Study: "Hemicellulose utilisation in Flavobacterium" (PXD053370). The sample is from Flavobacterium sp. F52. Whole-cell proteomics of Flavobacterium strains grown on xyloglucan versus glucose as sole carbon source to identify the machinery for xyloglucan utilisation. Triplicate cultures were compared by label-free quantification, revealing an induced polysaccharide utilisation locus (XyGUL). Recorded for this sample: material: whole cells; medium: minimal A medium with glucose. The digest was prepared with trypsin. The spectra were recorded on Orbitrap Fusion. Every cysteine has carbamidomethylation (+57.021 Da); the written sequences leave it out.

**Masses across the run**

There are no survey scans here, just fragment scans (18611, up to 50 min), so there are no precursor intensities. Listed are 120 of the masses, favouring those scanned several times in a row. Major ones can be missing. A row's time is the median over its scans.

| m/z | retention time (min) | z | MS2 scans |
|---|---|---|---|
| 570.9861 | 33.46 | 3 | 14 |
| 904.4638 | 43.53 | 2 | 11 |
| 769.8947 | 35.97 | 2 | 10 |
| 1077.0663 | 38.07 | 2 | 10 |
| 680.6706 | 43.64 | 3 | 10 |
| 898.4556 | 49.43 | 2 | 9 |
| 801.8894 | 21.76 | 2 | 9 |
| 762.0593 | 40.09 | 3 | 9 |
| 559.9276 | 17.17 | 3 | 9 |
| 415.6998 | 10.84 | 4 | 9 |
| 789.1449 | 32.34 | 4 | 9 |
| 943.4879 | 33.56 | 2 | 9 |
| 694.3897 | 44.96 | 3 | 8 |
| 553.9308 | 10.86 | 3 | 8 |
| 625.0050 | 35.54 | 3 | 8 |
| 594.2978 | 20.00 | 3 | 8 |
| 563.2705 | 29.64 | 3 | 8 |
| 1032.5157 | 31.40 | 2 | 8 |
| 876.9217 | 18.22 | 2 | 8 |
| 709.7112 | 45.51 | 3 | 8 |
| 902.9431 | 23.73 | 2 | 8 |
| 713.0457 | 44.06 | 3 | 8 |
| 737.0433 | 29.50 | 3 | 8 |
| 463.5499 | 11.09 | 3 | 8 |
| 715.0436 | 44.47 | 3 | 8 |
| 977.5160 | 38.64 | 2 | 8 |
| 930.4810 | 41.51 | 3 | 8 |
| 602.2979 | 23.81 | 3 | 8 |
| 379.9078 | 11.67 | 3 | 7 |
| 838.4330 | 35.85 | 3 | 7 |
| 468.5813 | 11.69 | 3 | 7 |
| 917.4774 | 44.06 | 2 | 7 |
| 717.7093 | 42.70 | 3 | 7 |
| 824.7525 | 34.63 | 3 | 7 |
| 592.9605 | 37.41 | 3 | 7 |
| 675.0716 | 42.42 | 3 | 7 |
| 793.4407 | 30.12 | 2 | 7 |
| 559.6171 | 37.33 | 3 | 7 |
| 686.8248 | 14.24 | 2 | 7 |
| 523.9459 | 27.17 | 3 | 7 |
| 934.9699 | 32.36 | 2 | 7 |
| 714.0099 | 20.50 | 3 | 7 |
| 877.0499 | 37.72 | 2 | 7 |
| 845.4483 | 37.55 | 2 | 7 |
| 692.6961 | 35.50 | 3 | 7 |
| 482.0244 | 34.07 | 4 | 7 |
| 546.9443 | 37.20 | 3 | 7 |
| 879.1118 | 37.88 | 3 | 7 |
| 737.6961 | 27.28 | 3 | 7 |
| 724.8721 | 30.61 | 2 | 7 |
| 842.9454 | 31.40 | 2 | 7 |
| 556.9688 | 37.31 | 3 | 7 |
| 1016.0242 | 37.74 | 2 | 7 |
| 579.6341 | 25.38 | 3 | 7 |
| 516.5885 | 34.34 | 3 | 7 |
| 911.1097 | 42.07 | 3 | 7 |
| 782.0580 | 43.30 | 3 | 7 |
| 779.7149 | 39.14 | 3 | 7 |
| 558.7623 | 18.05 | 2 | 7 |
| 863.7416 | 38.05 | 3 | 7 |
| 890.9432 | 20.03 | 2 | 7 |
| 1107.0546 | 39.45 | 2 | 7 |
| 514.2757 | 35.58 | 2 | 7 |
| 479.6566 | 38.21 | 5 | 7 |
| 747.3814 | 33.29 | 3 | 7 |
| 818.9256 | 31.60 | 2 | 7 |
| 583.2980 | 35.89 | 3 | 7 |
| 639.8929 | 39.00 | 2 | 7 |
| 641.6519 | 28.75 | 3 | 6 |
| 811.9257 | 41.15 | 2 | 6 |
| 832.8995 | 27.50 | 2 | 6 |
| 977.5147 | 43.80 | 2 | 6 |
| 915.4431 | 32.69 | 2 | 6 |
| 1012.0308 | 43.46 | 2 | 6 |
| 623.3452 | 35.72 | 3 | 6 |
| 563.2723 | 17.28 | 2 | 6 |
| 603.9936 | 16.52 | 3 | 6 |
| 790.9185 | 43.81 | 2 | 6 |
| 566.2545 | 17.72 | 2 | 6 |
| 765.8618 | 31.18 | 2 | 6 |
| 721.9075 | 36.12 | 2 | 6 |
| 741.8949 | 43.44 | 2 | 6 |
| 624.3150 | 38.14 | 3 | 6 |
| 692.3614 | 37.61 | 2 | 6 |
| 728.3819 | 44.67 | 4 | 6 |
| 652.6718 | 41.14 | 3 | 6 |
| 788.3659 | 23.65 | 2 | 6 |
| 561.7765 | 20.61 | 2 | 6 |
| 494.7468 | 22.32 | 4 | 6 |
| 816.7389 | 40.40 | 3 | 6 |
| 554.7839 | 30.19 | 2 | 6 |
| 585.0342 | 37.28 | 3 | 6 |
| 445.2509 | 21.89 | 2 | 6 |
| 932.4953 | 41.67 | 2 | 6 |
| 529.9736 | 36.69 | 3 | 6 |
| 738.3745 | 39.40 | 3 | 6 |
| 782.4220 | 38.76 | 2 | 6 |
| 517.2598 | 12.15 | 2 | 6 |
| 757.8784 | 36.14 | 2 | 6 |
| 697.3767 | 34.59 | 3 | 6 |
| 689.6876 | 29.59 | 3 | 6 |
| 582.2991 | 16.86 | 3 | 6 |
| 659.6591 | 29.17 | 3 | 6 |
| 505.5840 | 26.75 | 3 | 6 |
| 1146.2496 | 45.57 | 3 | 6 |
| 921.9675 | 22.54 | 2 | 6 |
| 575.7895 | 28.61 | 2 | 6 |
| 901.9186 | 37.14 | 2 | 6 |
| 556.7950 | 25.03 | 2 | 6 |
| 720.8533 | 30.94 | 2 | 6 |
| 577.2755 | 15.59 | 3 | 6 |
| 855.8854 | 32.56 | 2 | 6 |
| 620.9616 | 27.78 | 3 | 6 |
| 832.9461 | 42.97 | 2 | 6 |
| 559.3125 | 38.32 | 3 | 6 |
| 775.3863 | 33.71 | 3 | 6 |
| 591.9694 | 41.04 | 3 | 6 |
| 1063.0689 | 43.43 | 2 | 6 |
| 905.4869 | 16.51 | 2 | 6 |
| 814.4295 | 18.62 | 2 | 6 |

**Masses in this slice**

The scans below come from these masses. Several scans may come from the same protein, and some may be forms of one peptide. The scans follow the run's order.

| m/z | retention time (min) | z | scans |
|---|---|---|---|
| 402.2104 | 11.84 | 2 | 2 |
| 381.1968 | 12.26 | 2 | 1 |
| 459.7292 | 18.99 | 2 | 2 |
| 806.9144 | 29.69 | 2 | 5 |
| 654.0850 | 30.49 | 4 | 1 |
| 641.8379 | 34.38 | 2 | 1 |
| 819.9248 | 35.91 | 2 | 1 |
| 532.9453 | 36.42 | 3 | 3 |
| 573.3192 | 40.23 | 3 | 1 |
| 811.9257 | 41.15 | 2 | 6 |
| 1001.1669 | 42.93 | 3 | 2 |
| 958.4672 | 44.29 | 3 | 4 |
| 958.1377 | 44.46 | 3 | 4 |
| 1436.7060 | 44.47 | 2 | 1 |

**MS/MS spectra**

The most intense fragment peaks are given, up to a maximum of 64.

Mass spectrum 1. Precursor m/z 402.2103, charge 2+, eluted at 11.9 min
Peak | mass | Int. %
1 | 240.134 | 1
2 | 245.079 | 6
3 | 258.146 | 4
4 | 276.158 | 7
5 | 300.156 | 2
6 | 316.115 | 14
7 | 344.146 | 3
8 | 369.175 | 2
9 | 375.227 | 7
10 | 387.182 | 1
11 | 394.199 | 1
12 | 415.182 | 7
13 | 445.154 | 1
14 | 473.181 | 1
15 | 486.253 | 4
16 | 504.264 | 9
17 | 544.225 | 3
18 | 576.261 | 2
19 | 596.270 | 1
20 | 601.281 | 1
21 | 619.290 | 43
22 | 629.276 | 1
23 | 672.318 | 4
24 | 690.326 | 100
Proposed peptides: {"IADEVEK": 0.99}
Fragment ions: 245.079 [int. DE]; 258.146 [y2-H2O]; 276.158 [y2]; 300.156 [b3]; 316.115 [int. ADE]; 344.146 [int. DEV]; 375.227 [y3]; 415.182 [int. ADEV]; 486.253 [y4-H2O]; 504.264 [y4]; 601.281 [y5-H2O]; 619.290 [y5]; 672.318 [y6-H2O]; 690.326 [y6]

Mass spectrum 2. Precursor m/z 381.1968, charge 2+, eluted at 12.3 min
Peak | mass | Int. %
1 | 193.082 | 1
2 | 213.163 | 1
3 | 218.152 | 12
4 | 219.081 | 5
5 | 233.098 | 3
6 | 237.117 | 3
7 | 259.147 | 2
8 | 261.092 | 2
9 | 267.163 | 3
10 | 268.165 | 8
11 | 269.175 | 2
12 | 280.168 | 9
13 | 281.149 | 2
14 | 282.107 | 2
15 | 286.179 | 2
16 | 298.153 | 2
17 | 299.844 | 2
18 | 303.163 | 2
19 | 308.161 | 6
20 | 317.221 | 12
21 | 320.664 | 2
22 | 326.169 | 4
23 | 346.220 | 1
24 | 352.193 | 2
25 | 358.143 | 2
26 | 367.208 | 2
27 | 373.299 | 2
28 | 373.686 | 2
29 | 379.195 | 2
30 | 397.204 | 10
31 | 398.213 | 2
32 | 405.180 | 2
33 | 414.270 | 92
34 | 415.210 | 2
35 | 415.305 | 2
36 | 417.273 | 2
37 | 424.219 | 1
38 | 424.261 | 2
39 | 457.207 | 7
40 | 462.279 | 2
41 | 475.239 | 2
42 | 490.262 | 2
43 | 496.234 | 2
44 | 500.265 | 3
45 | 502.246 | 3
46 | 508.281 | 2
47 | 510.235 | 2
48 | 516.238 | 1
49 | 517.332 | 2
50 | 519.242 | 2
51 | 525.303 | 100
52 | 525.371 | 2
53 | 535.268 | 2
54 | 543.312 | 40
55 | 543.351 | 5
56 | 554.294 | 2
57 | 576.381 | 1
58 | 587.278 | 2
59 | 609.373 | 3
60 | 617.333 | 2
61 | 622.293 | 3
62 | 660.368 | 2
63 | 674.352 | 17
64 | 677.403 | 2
Proposed peptides: {"SMEPVAK": 0.99}
Fragment ions: 218.152 [y2]; 219.081 [b2]; 261.092 [int. ME]; 268.165 [int. PVA]; 308.161 [int. EPV-H2O]; 317.221 [y3]; 326.169 [int. EPV]; 358.143 [int. MEP]; 414.270 [y4]; 525.303 [y5-H2O]; 543.312 [y5]; 674.352 [y6]

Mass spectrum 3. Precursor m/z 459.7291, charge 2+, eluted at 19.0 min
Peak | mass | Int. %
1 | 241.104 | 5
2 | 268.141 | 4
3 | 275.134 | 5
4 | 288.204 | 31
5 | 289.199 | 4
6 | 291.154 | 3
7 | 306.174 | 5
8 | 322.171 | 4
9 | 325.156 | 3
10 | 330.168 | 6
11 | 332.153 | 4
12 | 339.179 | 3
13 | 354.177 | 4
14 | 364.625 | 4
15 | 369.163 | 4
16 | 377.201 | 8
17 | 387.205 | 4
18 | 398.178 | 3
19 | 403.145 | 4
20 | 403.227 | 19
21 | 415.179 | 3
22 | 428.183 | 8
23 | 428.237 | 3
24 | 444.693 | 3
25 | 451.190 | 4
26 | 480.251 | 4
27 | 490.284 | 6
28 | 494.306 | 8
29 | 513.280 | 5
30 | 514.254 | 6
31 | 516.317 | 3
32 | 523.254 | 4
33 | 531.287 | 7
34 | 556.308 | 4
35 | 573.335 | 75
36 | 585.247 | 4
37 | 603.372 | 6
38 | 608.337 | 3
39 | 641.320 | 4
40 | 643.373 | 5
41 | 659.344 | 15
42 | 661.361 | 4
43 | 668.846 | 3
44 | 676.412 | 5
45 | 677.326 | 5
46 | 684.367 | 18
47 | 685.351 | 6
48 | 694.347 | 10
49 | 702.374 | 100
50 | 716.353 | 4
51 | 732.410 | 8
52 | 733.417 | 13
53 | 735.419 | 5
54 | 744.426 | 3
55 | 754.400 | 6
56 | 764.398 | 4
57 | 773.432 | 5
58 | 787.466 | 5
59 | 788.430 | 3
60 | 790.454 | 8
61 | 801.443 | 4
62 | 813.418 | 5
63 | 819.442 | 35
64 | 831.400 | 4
Proposed peptides: {"SEEGIDLR": 0.99}
Fragment ions: 288.204 [y2]; 403.145 [b4]; 403.227 [y3]; 415.179 [int. EGID]; 516.317 [y4]; 556.308 [y5-NH3]; 573.335 [y5]; 684.367 [y6-H2O]; 685.351 [y6-NH3]; 702.374 [y6]; 813.418 [y7-H2O]

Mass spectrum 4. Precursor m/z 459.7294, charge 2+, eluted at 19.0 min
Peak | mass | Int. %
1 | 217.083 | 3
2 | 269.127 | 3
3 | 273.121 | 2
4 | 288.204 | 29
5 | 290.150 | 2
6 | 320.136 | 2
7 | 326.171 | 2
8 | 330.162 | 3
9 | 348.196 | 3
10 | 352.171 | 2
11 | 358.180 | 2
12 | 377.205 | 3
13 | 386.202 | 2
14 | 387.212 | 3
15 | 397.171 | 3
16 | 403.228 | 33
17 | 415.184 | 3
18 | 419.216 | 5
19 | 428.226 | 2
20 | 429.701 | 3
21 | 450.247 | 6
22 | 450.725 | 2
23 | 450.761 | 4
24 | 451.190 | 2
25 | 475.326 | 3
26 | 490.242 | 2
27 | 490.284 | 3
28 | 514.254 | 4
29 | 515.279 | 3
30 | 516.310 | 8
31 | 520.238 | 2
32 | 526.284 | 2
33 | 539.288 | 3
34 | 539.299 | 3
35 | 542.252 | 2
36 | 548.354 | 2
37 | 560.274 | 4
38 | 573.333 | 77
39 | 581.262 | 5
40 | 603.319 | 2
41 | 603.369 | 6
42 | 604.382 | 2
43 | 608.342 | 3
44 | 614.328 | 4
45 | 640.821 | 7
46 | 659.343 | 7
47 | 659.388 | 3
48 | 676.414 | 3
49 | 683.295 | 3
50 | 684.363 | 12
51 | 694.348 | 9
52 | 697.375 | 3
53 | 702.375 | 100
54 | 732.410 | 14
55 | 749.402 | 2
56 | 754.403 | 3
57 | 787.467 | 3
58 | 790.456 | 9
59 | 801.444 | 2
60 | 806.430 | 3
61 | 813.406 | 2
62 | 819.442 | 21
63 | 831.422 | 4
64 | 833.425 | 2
The same precursor as scan 3 and at about the same time. Recurring here: that scan's y2, y3, y4, y5 and y6.
Proposed peptides: {"SEEGIDLR": 0.99}
Fragment ions: 217.083 [b2]; 288.204 [y2]; 386.202 [y3-NH3]; 403.228 [y3]; 415.184 [int. EGID]; 450.725 [parent-H2O++]; 516.310 [y4]; 573.333 [y5]; 684.363 [y6-H2O]; 702.375 [y6]; 813.406 [y7-H2O]; 831.422 [y7]

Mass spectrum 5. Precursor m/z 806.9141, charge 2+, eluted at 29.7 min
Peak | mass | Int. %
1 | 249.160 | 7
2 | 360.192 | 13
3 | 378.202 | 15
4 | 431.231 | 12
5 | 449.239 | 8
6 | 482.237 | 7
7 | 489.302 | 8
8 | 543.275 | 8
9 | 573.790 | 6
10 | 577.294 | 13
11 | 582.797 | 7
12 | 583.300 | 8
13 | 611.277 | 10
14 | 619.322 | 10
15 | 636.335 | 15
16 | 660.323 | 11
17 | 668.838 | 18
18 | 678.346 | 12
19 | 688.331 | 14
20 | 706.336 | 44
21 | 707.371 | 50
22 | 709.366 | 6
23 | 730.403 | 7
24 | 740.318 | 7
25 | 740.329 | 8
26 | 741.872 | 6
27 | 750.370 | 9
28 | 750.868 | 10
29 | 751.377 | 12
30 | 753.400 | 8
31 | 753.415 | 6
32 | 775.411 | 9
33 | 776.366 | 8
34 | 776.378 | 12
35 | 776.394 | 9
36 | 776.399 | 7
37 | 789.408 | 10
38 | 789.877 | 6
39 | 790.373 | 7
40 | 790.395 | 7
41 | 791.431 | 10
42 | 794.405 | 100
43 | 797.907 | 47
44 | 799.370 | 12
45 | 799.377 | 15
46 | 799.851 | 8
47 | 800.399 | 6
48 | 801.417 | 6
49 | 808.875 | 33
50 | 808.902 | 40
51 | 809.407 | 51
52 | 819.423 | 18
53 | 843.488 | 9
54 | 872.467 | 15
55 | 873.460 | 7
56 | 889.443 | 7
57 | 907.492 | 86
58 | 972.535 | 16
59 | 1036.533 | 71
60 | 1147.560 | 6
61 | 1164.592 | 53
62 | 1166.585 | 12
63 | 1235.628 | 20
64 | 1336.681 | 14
Proposed peptides: {"LYTAQELSAM(+15.99)TLQK": 0.99}
Fragment ions: 249.160 [a2]; 360.192 [b3-H2O]; 378.202 [b3]; 431.231 [b4-H2O]; 449.239 [b4]; 489.302 [y4]; 573.790 [y10-H2O++]; 577.294 [b5]; 582.797 [y10++]; 583.300 [y10++ isotope]; 636.335 [y5]; 660.323 [y12-NH3++]; 668.838 [y12++]; 678.346 [a6]; 688.331 [b6-H2O]; 706.336 [b6]; 707.371 [y6]; 730.403 [y7-CH4SO]; 750.370 [y13++]; 750.868 [y13++ isotope]; 776.399 [y7-H2O]; 791.431 [a7]; 794.405 [y7]; 797.907 [parent-H2O++]; 801.417 [b7-H2O]; 819.423 [b7]; 843.488 [y8-CH4SO]; 907.492 [y8]; 972.535 [y9-CH4SO]; 1036.533 [y9]; 1147.560 [y10-NH3]; 1164.592 [y10]; 1235.628 [y11]; 1336.681 [y12]

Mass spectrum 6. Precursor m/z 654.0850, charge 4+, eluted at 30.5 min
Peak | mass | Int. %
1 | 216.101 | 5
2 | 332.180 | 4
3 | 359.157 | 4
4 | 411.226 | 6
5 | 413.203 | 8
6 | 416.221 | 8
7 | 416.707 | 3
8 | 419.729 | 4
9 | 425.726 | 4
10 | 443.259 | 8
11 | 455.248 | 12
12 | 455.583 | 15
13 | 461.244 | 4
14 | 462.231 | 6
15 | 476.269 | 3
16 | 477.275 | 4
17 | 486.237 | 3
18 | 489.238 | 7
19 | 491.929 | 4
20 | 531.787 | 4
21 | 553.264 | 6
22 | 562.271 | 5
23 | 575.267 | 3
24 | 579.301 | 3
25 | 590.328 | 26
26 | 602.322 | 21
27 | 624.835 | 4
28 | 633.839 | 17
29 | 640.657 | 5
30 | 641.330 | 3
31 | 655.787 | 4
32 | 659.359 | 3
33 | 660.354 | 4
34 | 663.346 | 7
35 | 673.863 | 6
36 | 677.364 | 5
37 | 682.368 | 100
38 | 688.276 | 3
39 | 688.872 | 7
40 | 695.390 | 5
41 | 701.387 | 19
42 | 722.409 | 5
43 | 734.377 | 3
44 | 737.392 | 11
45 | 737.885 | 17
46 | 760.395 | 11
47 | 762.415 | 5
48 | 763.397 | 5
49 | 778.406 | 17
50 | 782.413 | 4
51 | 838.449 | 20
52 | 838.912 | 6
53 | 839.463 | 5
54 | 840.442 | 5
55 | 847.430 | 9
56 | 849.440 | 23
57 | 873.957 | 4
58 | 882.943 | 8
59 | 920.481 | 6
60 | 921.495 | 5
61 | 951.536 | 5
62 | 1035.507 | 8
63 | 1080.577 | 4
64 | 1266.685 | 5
Proposed peptides: {"KSQVFSTAADSQPSVEIHVLQGER": 0.99}
Fragment ions: 359.157 [int. TAAD]; 413.203 [int. PSVE]; 416.221 [b8-H2O++]; 416.707 [b8-NH3++]; 419.729 [y7++]; 443.259 [b4]; 455.248 [y12+++]; 455.583 [y12+++ isotope]; 462.231 [int. SQVF]; 476.269 [y8++]; 489.238 [y4]; 531.787 [y9-H2O++]; 553.264 [b11-NH3++]; 590.328 [b5]; 602.322 [y5]; 624.835 [y11-H2O++]; 633.839 [y11++]; 663.346 [int. PSVEIH]; 677.364 [b6]; 682.368 [y12++]; 701.387 [y6]; 737.392 [y13-H2O++]; 737.885 [y13-NH3++]; 760.395 [b7-H2O]; 778.406 [b7]; 838.449 [y7]; 838.912 [y15-NH3++]; 847.430 [y15++]; 849.440 [b8]; 882.943 [y16++]; 920.481 [b9]; 951.536 [y8]; 1035.507 [b10]; 1080.577 [y9]; 1266.685 [y11]

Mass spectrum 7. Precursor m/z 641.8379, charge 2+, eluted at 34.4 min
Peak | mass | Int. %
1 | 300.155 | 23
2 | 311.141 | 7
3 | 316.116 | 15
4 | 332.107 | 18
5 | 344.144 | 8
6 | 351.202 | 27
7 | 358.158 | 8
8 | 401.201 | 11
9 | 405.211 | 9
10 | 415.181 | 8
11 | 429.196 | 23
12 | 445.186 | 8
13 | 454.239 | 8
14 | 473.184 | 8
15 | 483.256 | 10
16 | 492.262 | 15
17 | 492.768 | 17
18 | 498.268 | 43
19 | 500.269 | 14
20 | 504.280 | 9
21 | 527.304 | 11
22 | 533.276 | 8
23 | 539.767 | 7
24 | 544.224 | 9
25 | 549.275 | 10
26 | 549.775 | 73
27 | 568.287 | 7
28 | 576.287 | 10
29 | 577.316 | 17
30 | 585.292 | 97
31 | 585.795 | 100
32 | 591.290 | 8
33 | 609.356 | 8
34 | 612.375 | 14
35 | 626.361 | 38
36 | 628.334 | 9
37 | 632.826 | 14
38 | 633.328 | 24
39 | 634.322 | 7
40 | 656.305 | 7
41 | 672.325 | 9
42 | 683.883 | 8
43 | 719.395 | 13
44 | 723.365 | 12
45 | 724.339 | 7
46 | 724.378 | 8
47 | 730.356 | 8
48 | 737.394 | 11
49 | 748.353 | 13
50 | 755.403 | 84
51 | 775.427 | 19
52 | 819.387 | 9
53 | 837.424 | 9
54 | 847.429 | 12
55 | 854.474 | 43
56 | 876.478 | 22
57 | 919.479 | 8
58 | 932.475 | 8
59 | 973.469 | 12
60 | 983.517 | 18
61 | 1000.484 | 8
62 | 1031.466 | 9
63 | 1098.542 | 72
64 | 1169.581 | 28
Against scan 1, the neutral mass is about 479.26 Da heavier. The peaks in common include scan 1's b3. Moved by the same mass: that scan's y2 to 755.403 (y6 here), y3 to 854.474 (y7 here), y4 to 983.517 (y8 here), y5 to 1098.542 (y9 here), y6 to 1169.581 (y10 here).
Proposed peptides: {"IADEVEKFFGK": 0.99}
Fragment ions: 300.155 [b3]; 344.144 [int. DEV]; 351.202 [y3]; 358.158 [int. EVE]; 401.201 [a4]; 405.211 [int. EKF]; 415.181 [int. ADEV]; 429.196 [b4]; 473.184 [int. DEVE]; 483.256 [y8-H2O++]; 492.262 [y8++]; 492.768 [y8++ isotope]; 498.268 [y4]; 504.280 [int. VEKF]; 549.775 [y9++]; 576.287 [y10-H2O++]; 585.292 [y10++]; 585.795 [y10++ isotope]; 626.361 [y5]; 632.826 [parent-H2O++]; 633.328 [parent-NH3++]; 737.394 [y6-H2O]; 755.403 [y6]; 854.474 [y7]; 932.475 [b8]; 983.517 [y8]; 1098.542 [y9]; 1169.581 [y10]

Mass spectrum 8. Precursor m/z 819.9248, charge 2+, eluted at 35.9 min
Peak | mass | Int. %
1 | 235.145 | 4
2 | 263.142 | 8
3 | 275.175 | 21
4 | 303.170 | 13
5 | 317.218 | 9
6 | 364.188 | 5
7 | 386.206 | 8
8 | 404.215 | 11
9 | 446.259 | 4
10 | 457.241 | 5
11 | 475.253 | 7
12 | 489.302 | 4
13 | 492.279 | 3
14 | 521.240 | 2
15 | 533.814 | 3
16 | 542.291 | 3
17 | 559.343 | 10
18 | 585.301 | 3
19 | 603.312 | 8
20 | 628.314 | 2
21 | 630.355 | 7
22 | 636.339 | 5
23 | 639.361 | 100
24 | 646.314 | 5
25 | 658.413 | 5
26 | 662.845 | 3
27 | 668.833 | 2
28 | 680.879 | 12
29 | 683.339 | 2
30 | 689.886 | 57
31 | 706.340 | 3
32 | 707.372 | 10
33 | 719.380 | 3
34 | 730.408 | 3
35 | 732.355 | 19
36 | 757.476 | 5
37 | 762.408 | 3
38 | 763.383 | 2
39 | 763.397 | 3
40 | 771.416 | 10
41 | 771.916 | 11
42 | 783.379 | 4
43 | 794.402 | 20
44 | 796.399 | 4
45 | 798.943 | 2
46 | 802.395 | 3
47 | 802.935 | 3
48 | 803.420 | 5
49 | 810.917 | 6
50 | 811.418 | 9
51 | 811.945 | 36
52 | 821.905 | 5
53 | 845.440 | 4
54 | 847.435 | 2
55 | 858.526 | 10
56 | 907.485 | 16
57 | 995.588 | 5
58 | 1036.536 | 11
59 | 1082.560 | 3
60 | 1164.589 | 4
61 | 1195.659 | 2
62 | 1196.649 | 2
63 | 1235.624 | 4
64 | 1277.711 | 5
Proposed peptides: {"LYTPQELSAM(+15.99)TLQK": 0.95}
Fragment ions: 275.175 [y2]; 457.241 [b4-H2O]; 475.253 [b4]; 489.302 [y4]; 585.301 [b5-H2O]; 603.312 [b5]; 636.339 [y5]; 707.372 [y6]; 730.408 [y7-CH4SO]; 732.355 [b6]; 763.383 [y13++]; 794.402 [y7]; 810.917 [parent-H2O++]; 811.418 [parent-NH3++]; 845.440 [b7]; 907.485 [y8]; 1036.536 [y9]; 1164.589 [y10]

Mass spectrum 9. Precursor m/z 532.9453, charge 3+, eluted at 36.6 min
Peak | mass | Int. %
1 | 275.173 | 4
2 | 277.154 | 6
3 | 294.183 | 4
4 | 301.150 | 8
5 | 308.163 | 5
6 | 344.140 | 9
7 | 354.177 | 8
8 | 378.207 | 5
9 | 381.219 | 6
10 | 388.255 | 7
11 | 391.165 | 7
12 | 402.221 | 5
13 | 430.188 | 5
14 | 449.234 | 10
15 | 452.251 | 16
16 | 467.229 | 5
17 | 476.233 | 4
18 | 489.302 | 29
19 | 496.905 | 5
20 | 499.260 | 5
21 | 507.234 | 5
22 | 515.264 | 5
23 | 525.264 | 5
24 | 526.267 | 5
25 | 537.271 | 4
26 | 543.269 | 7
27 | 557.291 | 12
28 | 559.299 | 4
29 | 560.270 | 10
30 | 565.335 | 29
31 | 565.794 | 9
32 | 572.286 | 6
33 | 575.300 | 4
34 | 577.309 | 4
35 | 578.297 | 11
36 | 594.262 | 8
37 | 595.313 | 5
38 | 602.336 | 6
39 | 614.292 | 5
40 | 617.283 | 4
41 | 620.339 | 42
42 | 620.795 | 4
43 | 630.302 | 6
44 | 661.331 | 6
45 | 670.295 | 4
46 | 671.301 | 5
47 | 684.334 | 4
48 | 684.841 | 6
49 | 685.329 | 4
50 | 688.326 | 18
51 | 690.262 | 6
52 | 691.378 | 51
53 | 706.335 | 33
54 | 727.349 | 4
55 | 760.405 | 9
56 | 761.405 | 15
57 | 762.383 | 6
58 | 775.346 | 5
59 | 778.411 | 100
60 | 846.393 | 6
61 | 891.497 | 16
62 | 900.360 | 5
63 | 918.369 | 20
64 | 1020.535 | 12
Against scan 5, this peptide measures about 16.00 Da lighter. The peaks in common include that scan's b3, b4, b6 and y4. Shifted by that mass: that scan's y5 to 620.339, y6 to 691.378, y7 to 778.411, y8 to 891.497, y9 to 1020.535.
Proposed peptides: {"LYTAQELSAMTLQK": 0.99}
Fragment ions: 275.173 [y2]; 277.154 [b2]; 301.150 [int. TAQ]; 378.207 [b3]; 388.255 [y3]; 391.165 [int. SAMT]; 449.234 [b4]; 489.302 [y4]; 560.270 [b5-NH3]; 565.794 [y10-H2O++]; 602.336 [y5-H2O]; 620.339 [y5]; 688.326 [b6-H2O]; 691.378 [y6]; 706.335 [b6]; 760.405 [y7-H2O]; 778.411 [y7]; 891.497 [y8]; 1020.535 [y9]

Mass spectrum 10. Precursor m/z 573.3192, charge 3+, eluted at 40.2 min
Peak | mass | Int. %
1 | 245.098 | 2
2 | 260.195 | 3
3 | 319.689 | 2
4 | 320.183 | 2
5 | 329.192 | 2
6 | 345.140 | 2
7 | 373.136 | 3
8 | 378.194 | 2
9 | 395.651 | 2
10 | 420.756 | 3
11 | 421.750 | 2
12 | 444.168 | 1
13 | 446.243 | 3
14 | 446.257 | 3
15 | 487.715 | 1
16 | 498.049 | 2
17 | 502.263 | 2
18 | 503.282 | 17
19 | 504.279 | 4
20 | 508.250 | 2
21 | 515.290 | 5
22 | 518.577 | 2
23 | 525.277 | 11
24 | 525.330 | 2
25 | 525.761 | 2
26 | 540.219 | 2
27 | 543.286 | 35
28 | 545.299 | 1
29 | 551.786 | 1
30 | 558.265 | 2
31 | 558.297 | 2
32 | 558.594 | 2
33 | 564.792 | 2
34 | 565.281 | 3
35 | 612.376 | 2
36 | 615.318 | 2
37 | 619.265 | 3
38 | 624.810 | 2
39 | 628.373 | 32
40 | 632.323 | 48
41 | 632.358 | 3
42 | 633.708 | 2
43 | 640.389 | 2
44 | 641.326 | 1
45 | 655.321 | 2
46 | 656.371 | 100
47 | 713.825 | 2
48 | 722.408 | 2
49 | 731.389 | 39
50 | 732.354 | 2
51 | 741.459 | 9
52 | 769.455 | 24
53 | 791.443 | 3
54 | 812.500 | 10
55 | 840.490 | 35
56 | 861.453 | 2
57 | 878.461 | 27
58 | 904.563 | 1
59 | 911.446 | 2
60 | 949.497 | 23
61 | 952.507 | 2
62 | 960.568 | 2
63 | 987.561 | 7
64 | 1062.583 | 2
Proposed peptides: {"RTTPSIIAFVEGGEIK": 0.99}
Fragment ions: 260.195 [y2]; 373.136 [int. EGGE]; 446.257 [y4]; 503.282 [y5]; 515.290 [a5]; 525.277 [b5-H2O]; 543.286 [b5]; 628.373 [a6]; 632.323 [y6]; 656.371 [b6]; 731.389 [y7]; 741.459 [a7]; 769.455 [b7]; 812.500 [a8]; 840.490 [b8]; 878.461 [y8]; 949.497 [y9]; 987.561 [b9]; 1062.583 [y10]

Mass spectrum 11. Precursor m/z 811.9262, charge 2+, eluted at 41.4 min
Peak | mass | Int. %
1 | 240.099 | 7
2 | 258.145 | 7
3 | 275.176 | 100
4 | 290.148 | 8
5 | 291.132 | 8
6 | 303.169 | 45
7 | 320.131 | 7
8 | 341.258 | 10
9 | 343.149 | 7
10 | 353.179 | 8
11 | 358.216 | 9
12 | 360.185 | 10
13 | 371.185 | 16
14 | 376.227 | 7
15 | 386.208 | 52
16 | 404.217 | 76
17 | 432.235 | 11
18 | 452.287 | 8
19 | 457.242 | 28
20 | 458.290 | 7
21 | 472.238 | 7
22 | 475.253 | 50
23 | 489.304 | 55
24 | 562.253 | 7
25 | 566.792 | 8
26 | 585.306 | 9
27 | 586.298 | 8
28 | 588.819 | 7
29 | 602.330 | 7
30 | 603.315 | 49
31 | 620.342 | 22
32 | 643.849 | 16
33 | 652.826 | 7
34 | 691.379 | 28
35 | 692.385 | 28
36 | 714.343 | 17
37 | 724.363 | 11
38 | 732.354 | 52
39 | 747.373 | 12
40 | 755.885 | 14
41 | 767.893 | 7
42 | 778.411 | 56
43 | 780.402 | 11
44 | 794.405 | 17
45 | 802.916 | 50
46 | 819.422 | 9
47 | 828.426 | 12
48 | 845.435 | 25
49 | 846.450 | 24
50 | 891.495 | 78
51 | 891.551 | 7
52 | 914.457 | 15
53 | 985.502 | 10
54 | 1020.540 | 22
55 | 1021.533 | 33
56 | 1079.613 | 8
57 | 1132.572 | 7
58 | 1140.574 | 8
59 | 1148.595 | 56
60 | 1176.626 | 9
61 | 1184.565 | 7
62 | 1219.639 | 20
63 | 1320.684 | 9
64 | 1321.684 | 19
Against scan 8, this peptide measures about 16.00 Da lighter. The peaks in common include that scan's b4, b5, b6, b7 and y4. Moved by the same mass: scan 8's y5 to 620.342, y6 to 691.379, y7 to 778.411, y8 to 891.495, y9 to 1020.540.
Proposed peptides: {"LYTPQELSAMTLQK": 0.98}
Fragment ions: 258.145 [y2-NH3]; 457.242 [b4-H2O]; 475.253 [b4]; 489.304 [y4]; 585.306 [b5-H2O]; 602.330 [y5-H2O]; 603.315 [b5]; 620.342 [y5]; 691.379 [y6]; 714.343 [b6-H2O]; 732.354 [b6]; 778.411 [y7]; 802.916 [parent-H2O++]; 845.435 [b7]; 891.495 [y8]; 914.457 [b8-H2O]; 985.502 [b9-H2O]; 1020.540 [y9]; 1148.595 [y10]

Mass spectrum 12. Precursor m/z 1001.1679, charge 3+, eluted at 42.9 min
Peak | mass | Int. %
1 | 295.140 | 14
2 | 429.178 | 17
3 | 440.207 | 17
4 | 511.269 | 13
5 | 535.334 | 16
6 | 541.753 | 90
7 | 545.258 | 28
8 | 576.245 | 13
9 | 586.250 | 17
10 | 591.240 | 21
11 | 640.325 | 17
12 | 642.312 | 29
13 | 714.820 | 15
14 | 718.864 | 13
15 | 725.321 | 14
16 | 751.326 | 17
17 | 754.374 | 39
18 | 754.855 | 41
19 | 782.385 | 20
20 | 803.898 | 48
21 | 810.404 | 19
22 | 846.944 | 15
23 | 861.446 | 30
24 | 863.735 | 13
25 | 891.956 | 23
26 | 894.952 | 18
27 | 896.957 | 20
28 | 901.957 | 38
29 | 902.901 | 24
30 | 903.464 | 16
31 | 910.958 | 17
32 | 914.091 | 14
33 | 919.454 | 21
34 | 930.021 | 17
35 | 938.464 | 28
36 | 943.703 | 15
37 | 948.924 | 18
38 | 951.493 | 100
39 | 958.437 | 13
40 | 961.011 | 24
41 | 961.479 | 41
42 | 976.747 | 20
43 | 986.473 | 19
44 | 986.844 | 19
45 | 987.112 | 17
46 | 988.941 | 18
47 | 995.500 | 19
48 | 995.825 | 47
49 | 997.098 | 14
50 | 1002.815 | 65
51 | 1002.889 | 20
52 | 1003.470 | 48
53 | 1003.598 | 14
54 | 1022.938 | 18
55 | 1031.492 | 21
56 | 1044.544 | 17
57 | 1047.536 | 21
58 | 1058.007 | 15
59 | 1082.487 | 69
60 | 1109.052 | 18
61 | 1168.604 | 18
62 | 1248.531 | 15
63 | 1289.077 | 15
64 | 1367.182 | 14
Proposed peptides: no confident match

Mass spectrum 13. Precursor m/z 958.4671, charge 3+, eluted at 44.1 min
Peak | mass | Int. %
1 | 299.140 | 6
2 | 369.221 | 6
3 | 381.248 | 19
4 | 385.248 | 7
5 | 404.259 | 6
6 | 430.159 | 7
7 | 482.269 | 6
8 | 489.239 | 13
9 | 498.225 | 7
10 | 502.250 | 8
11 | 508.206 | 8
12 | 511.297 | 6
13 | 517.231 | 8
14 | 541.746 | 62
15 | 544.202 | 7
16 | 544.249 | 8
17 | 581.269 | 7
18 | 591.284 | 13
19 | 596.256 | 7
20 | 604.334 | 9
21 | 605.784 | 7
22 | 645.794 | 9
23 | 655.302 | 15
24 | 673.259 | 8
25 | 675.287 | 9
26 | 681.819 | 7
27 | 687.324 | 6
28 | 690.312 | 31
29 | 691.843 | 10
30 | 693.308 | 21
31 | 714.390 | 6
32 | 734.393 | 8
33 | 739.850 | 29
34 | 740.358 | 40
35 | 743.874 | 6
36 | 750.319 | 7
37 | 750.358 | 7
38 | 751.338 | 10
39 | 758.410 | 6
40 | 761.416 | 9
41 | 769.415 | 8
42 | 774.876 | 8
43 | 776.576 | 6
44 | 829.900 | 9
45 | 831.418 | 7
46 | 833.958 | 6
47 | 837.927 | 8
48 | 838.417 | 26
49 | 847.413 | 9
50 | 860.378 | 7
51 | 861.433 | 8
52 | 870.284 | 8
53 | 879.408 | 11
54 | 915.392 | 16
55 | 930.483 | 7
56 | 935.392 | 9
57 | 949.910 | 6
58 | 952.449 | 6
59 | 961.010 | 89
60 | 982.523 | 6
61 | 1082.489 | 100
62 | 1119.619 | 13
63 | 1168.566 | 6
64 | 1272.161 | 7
Proposed peptides: {"TAEDYLGQTVTEAVITVPAYFN(+0.98)DAQR": 0.55}
Fragment ions: 430.159 [int. N(+0.98)DAQ]; 489.239 [y4]; 541.746 [y9++]; 591.284 [y10++]; 675.287 [b6-H2O]; 693.308 [b6]; 750.319 [b7]; 751.338 [y6]; 774.876 [y14-NH3++]; 860.378 [b8-H2O]; 952.449 [parent-H2O+++]; 1082.489 [y9]

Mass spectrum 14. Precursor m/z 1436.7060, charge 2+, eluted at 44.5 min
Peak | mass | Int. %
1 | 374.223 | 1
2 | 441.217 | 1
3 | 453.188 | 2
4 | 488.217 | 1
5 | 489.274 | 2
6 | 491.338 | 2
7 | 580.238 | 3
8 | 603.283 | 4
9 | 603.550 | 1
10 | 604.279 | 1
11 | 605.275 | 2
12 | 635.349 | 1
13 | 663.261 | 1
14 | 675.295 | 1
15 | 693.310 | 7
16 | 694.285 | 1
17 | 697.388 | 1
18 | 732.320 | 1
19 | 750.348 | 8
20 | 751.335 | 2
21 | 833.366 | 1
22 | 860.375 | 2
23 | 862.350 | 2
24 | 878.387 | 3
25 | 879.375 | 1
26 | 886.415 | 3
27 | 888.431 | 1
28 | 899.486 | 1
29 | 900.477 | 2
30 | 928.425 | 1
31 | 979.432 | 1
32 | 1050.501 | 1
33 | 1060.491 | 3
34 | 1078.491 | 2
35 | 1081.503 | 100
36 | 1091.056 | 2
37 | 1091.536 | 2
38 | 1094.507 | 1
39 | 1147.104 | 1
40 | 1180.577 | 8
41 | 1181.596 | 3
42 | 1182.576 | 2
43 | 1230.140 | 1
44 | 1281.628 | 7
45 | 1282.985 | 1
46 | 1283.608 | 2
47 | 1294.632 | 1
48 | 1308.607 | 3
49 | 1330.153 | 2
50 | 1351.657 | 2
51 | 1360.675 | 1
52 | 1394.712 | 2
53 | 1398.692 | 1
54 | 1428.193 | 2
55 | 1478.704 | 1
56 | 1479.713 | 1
Proposed peptides: {"TAEDYLGQTVTEAVITVPAYFNDAQR": 0.90}
Fragment ions: 603.283 [y5]; 675.295 [b6-H2O]; 693.310 [b6]; 732.320 [b7-H2O]; 750.348 [y6]; 860.375 [b8-H2O]; 878.387 [b8]; 979.432 [b9]; 1060.491 [b10-H2O]; 1078.491 [b10]; 1081.503 [y9]; 1147.104 [y21++]; 1180.577 [y10]; 1281.628 [y11]; 1308.607 [b12]; 1394.712 [y12]; 1428.193 [parent-NH3++]; 1478.704 [b14]; 1479.713 [b14 isotope]

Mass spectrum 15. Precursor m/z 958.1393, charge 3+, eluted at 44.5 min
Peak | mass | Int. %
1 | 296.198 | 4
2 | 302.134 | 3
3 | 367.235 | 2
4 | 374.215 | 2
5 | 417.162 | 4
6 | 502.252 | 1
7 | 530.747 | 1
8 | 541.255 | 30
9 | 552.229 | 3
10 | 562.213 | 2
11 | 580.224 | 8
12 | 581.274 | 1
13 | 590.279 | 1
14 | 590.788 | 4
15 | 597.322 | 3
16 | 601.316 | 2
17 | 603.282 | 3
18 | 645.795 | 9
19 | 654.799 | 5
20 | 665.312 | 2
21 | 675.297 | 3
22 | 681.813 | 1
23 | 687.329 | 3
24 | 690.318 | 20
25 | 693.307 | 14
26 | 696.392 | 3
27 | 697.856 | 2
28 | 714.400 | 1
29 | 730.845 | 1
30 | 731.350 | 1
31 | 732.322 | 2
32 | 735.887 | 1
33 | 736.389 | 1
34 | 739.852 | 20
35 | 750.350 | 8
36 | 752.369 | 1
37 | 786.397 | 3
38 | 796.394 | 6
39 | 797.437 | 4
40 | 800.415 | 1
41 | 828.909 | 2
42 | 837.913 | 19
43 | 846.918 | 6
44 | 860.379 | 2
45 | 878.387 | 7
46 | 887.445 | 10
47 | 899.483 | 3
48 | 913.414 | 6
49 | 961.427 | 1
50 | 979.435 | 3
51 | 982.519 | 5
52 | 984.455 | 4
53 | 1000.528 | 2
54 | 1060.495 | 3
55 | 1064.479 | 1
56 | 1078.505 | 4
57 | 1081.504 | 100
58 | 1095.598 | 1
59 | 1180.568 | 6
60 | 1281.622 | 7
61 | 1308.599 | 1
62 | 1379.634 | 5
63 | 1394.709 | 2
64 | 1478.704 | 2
The same neutral mass as scan 14, at another charge and at about the same time. Recurring here: scan 14's b12, b14, y5, y6, y9, y10, y11 and y12.
Proposed peptides: {"TAEDYLGQTVTEAVITVPAYFNDAQR": 0.99}
Fragment ions: 302.134 [b3]; 374.215 [y3]; 417.162 [b4]; 541.255 [y9++]; 552.229 [a5]; 562.213 [b5-H2O]; 580.224 [b5]; 590.788 [y10++]; 603.282 [y5]; 665.312 [a6]; 675.297 [b6-H2O]; 693.307 [b6]; 697.856 [y12++]; 732.322 [b7-H2O]; 750.350 [y6]; 860.379 [b8-H2O]; 878.387 [b8]; 913.414 [y7]; 961.427 [b9-H2O]; 979.435 [b9]; 984.455 [y8]; 1060.495 [b10-H2O]; 1064.479 [y9-NH3]; 1078.505 [b10]; 1081.504 [y9]; 1180.568 [y10]; 1281.622 [y11]; 1308.599 [b12]; 1379.634 [b13]; 1394.709 [y12]; 1478.704 [b14]

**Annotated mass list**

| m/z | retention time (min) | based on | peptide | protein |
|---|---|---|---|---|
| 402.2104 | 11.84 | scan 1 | IADEVEK | dnaK |
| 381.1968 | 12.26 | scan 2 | SMEPVAK | dnaK |
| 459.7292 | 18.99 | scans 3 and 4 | SEEGIDLR | dnaK |
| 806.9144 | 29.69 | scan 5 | LYTAQELSAM(+15.99)TLQK | dnaK |
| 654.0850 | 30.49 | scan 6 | KSQVFSTAADSQPSVEIHVLQGER | dnaK |
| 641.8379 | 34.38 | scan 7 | IADEVEKFFGK | dnaK |
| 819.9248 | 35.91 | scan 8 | LYTPQELSAM(+15.99)TLQK | a variant or close relative of dnaK |
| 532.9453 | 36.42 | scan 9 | LYTAQELSAMTLQK | dnaK |
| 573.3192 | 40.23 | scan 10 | RTTPSIIAFVEGGEIK | dnaK |
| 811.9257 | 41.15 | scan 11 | LYTPQELSAMTLQK | a variant or close relative of dnaK |
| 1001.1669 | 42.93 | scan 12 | unassigned | - |
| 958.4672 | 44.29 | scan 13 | TAEDYLGQTVTEAVITVPAYFN(+0.98)DAQR (uncertain) | dnaK, if the peptide is right |
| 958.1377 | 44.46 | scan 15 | TAEDYLGQTVTEAVITVPAYFNDAQR | dnaK |
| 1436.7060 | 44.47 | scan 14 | TAEDYLGQTVTEAVITVPAYFNDAQR | dnaK |

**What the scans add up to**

- Scans 1, 2, 3, 4, 5, 6, 7, 8, 9, 10, 11, 14 and 15: 9 peptides of Chaperone protein DnaK (dnaK, A0A444VTZ9, Flavobacterium anhuiense) or of its close relatives. Scan 13 may belong here too.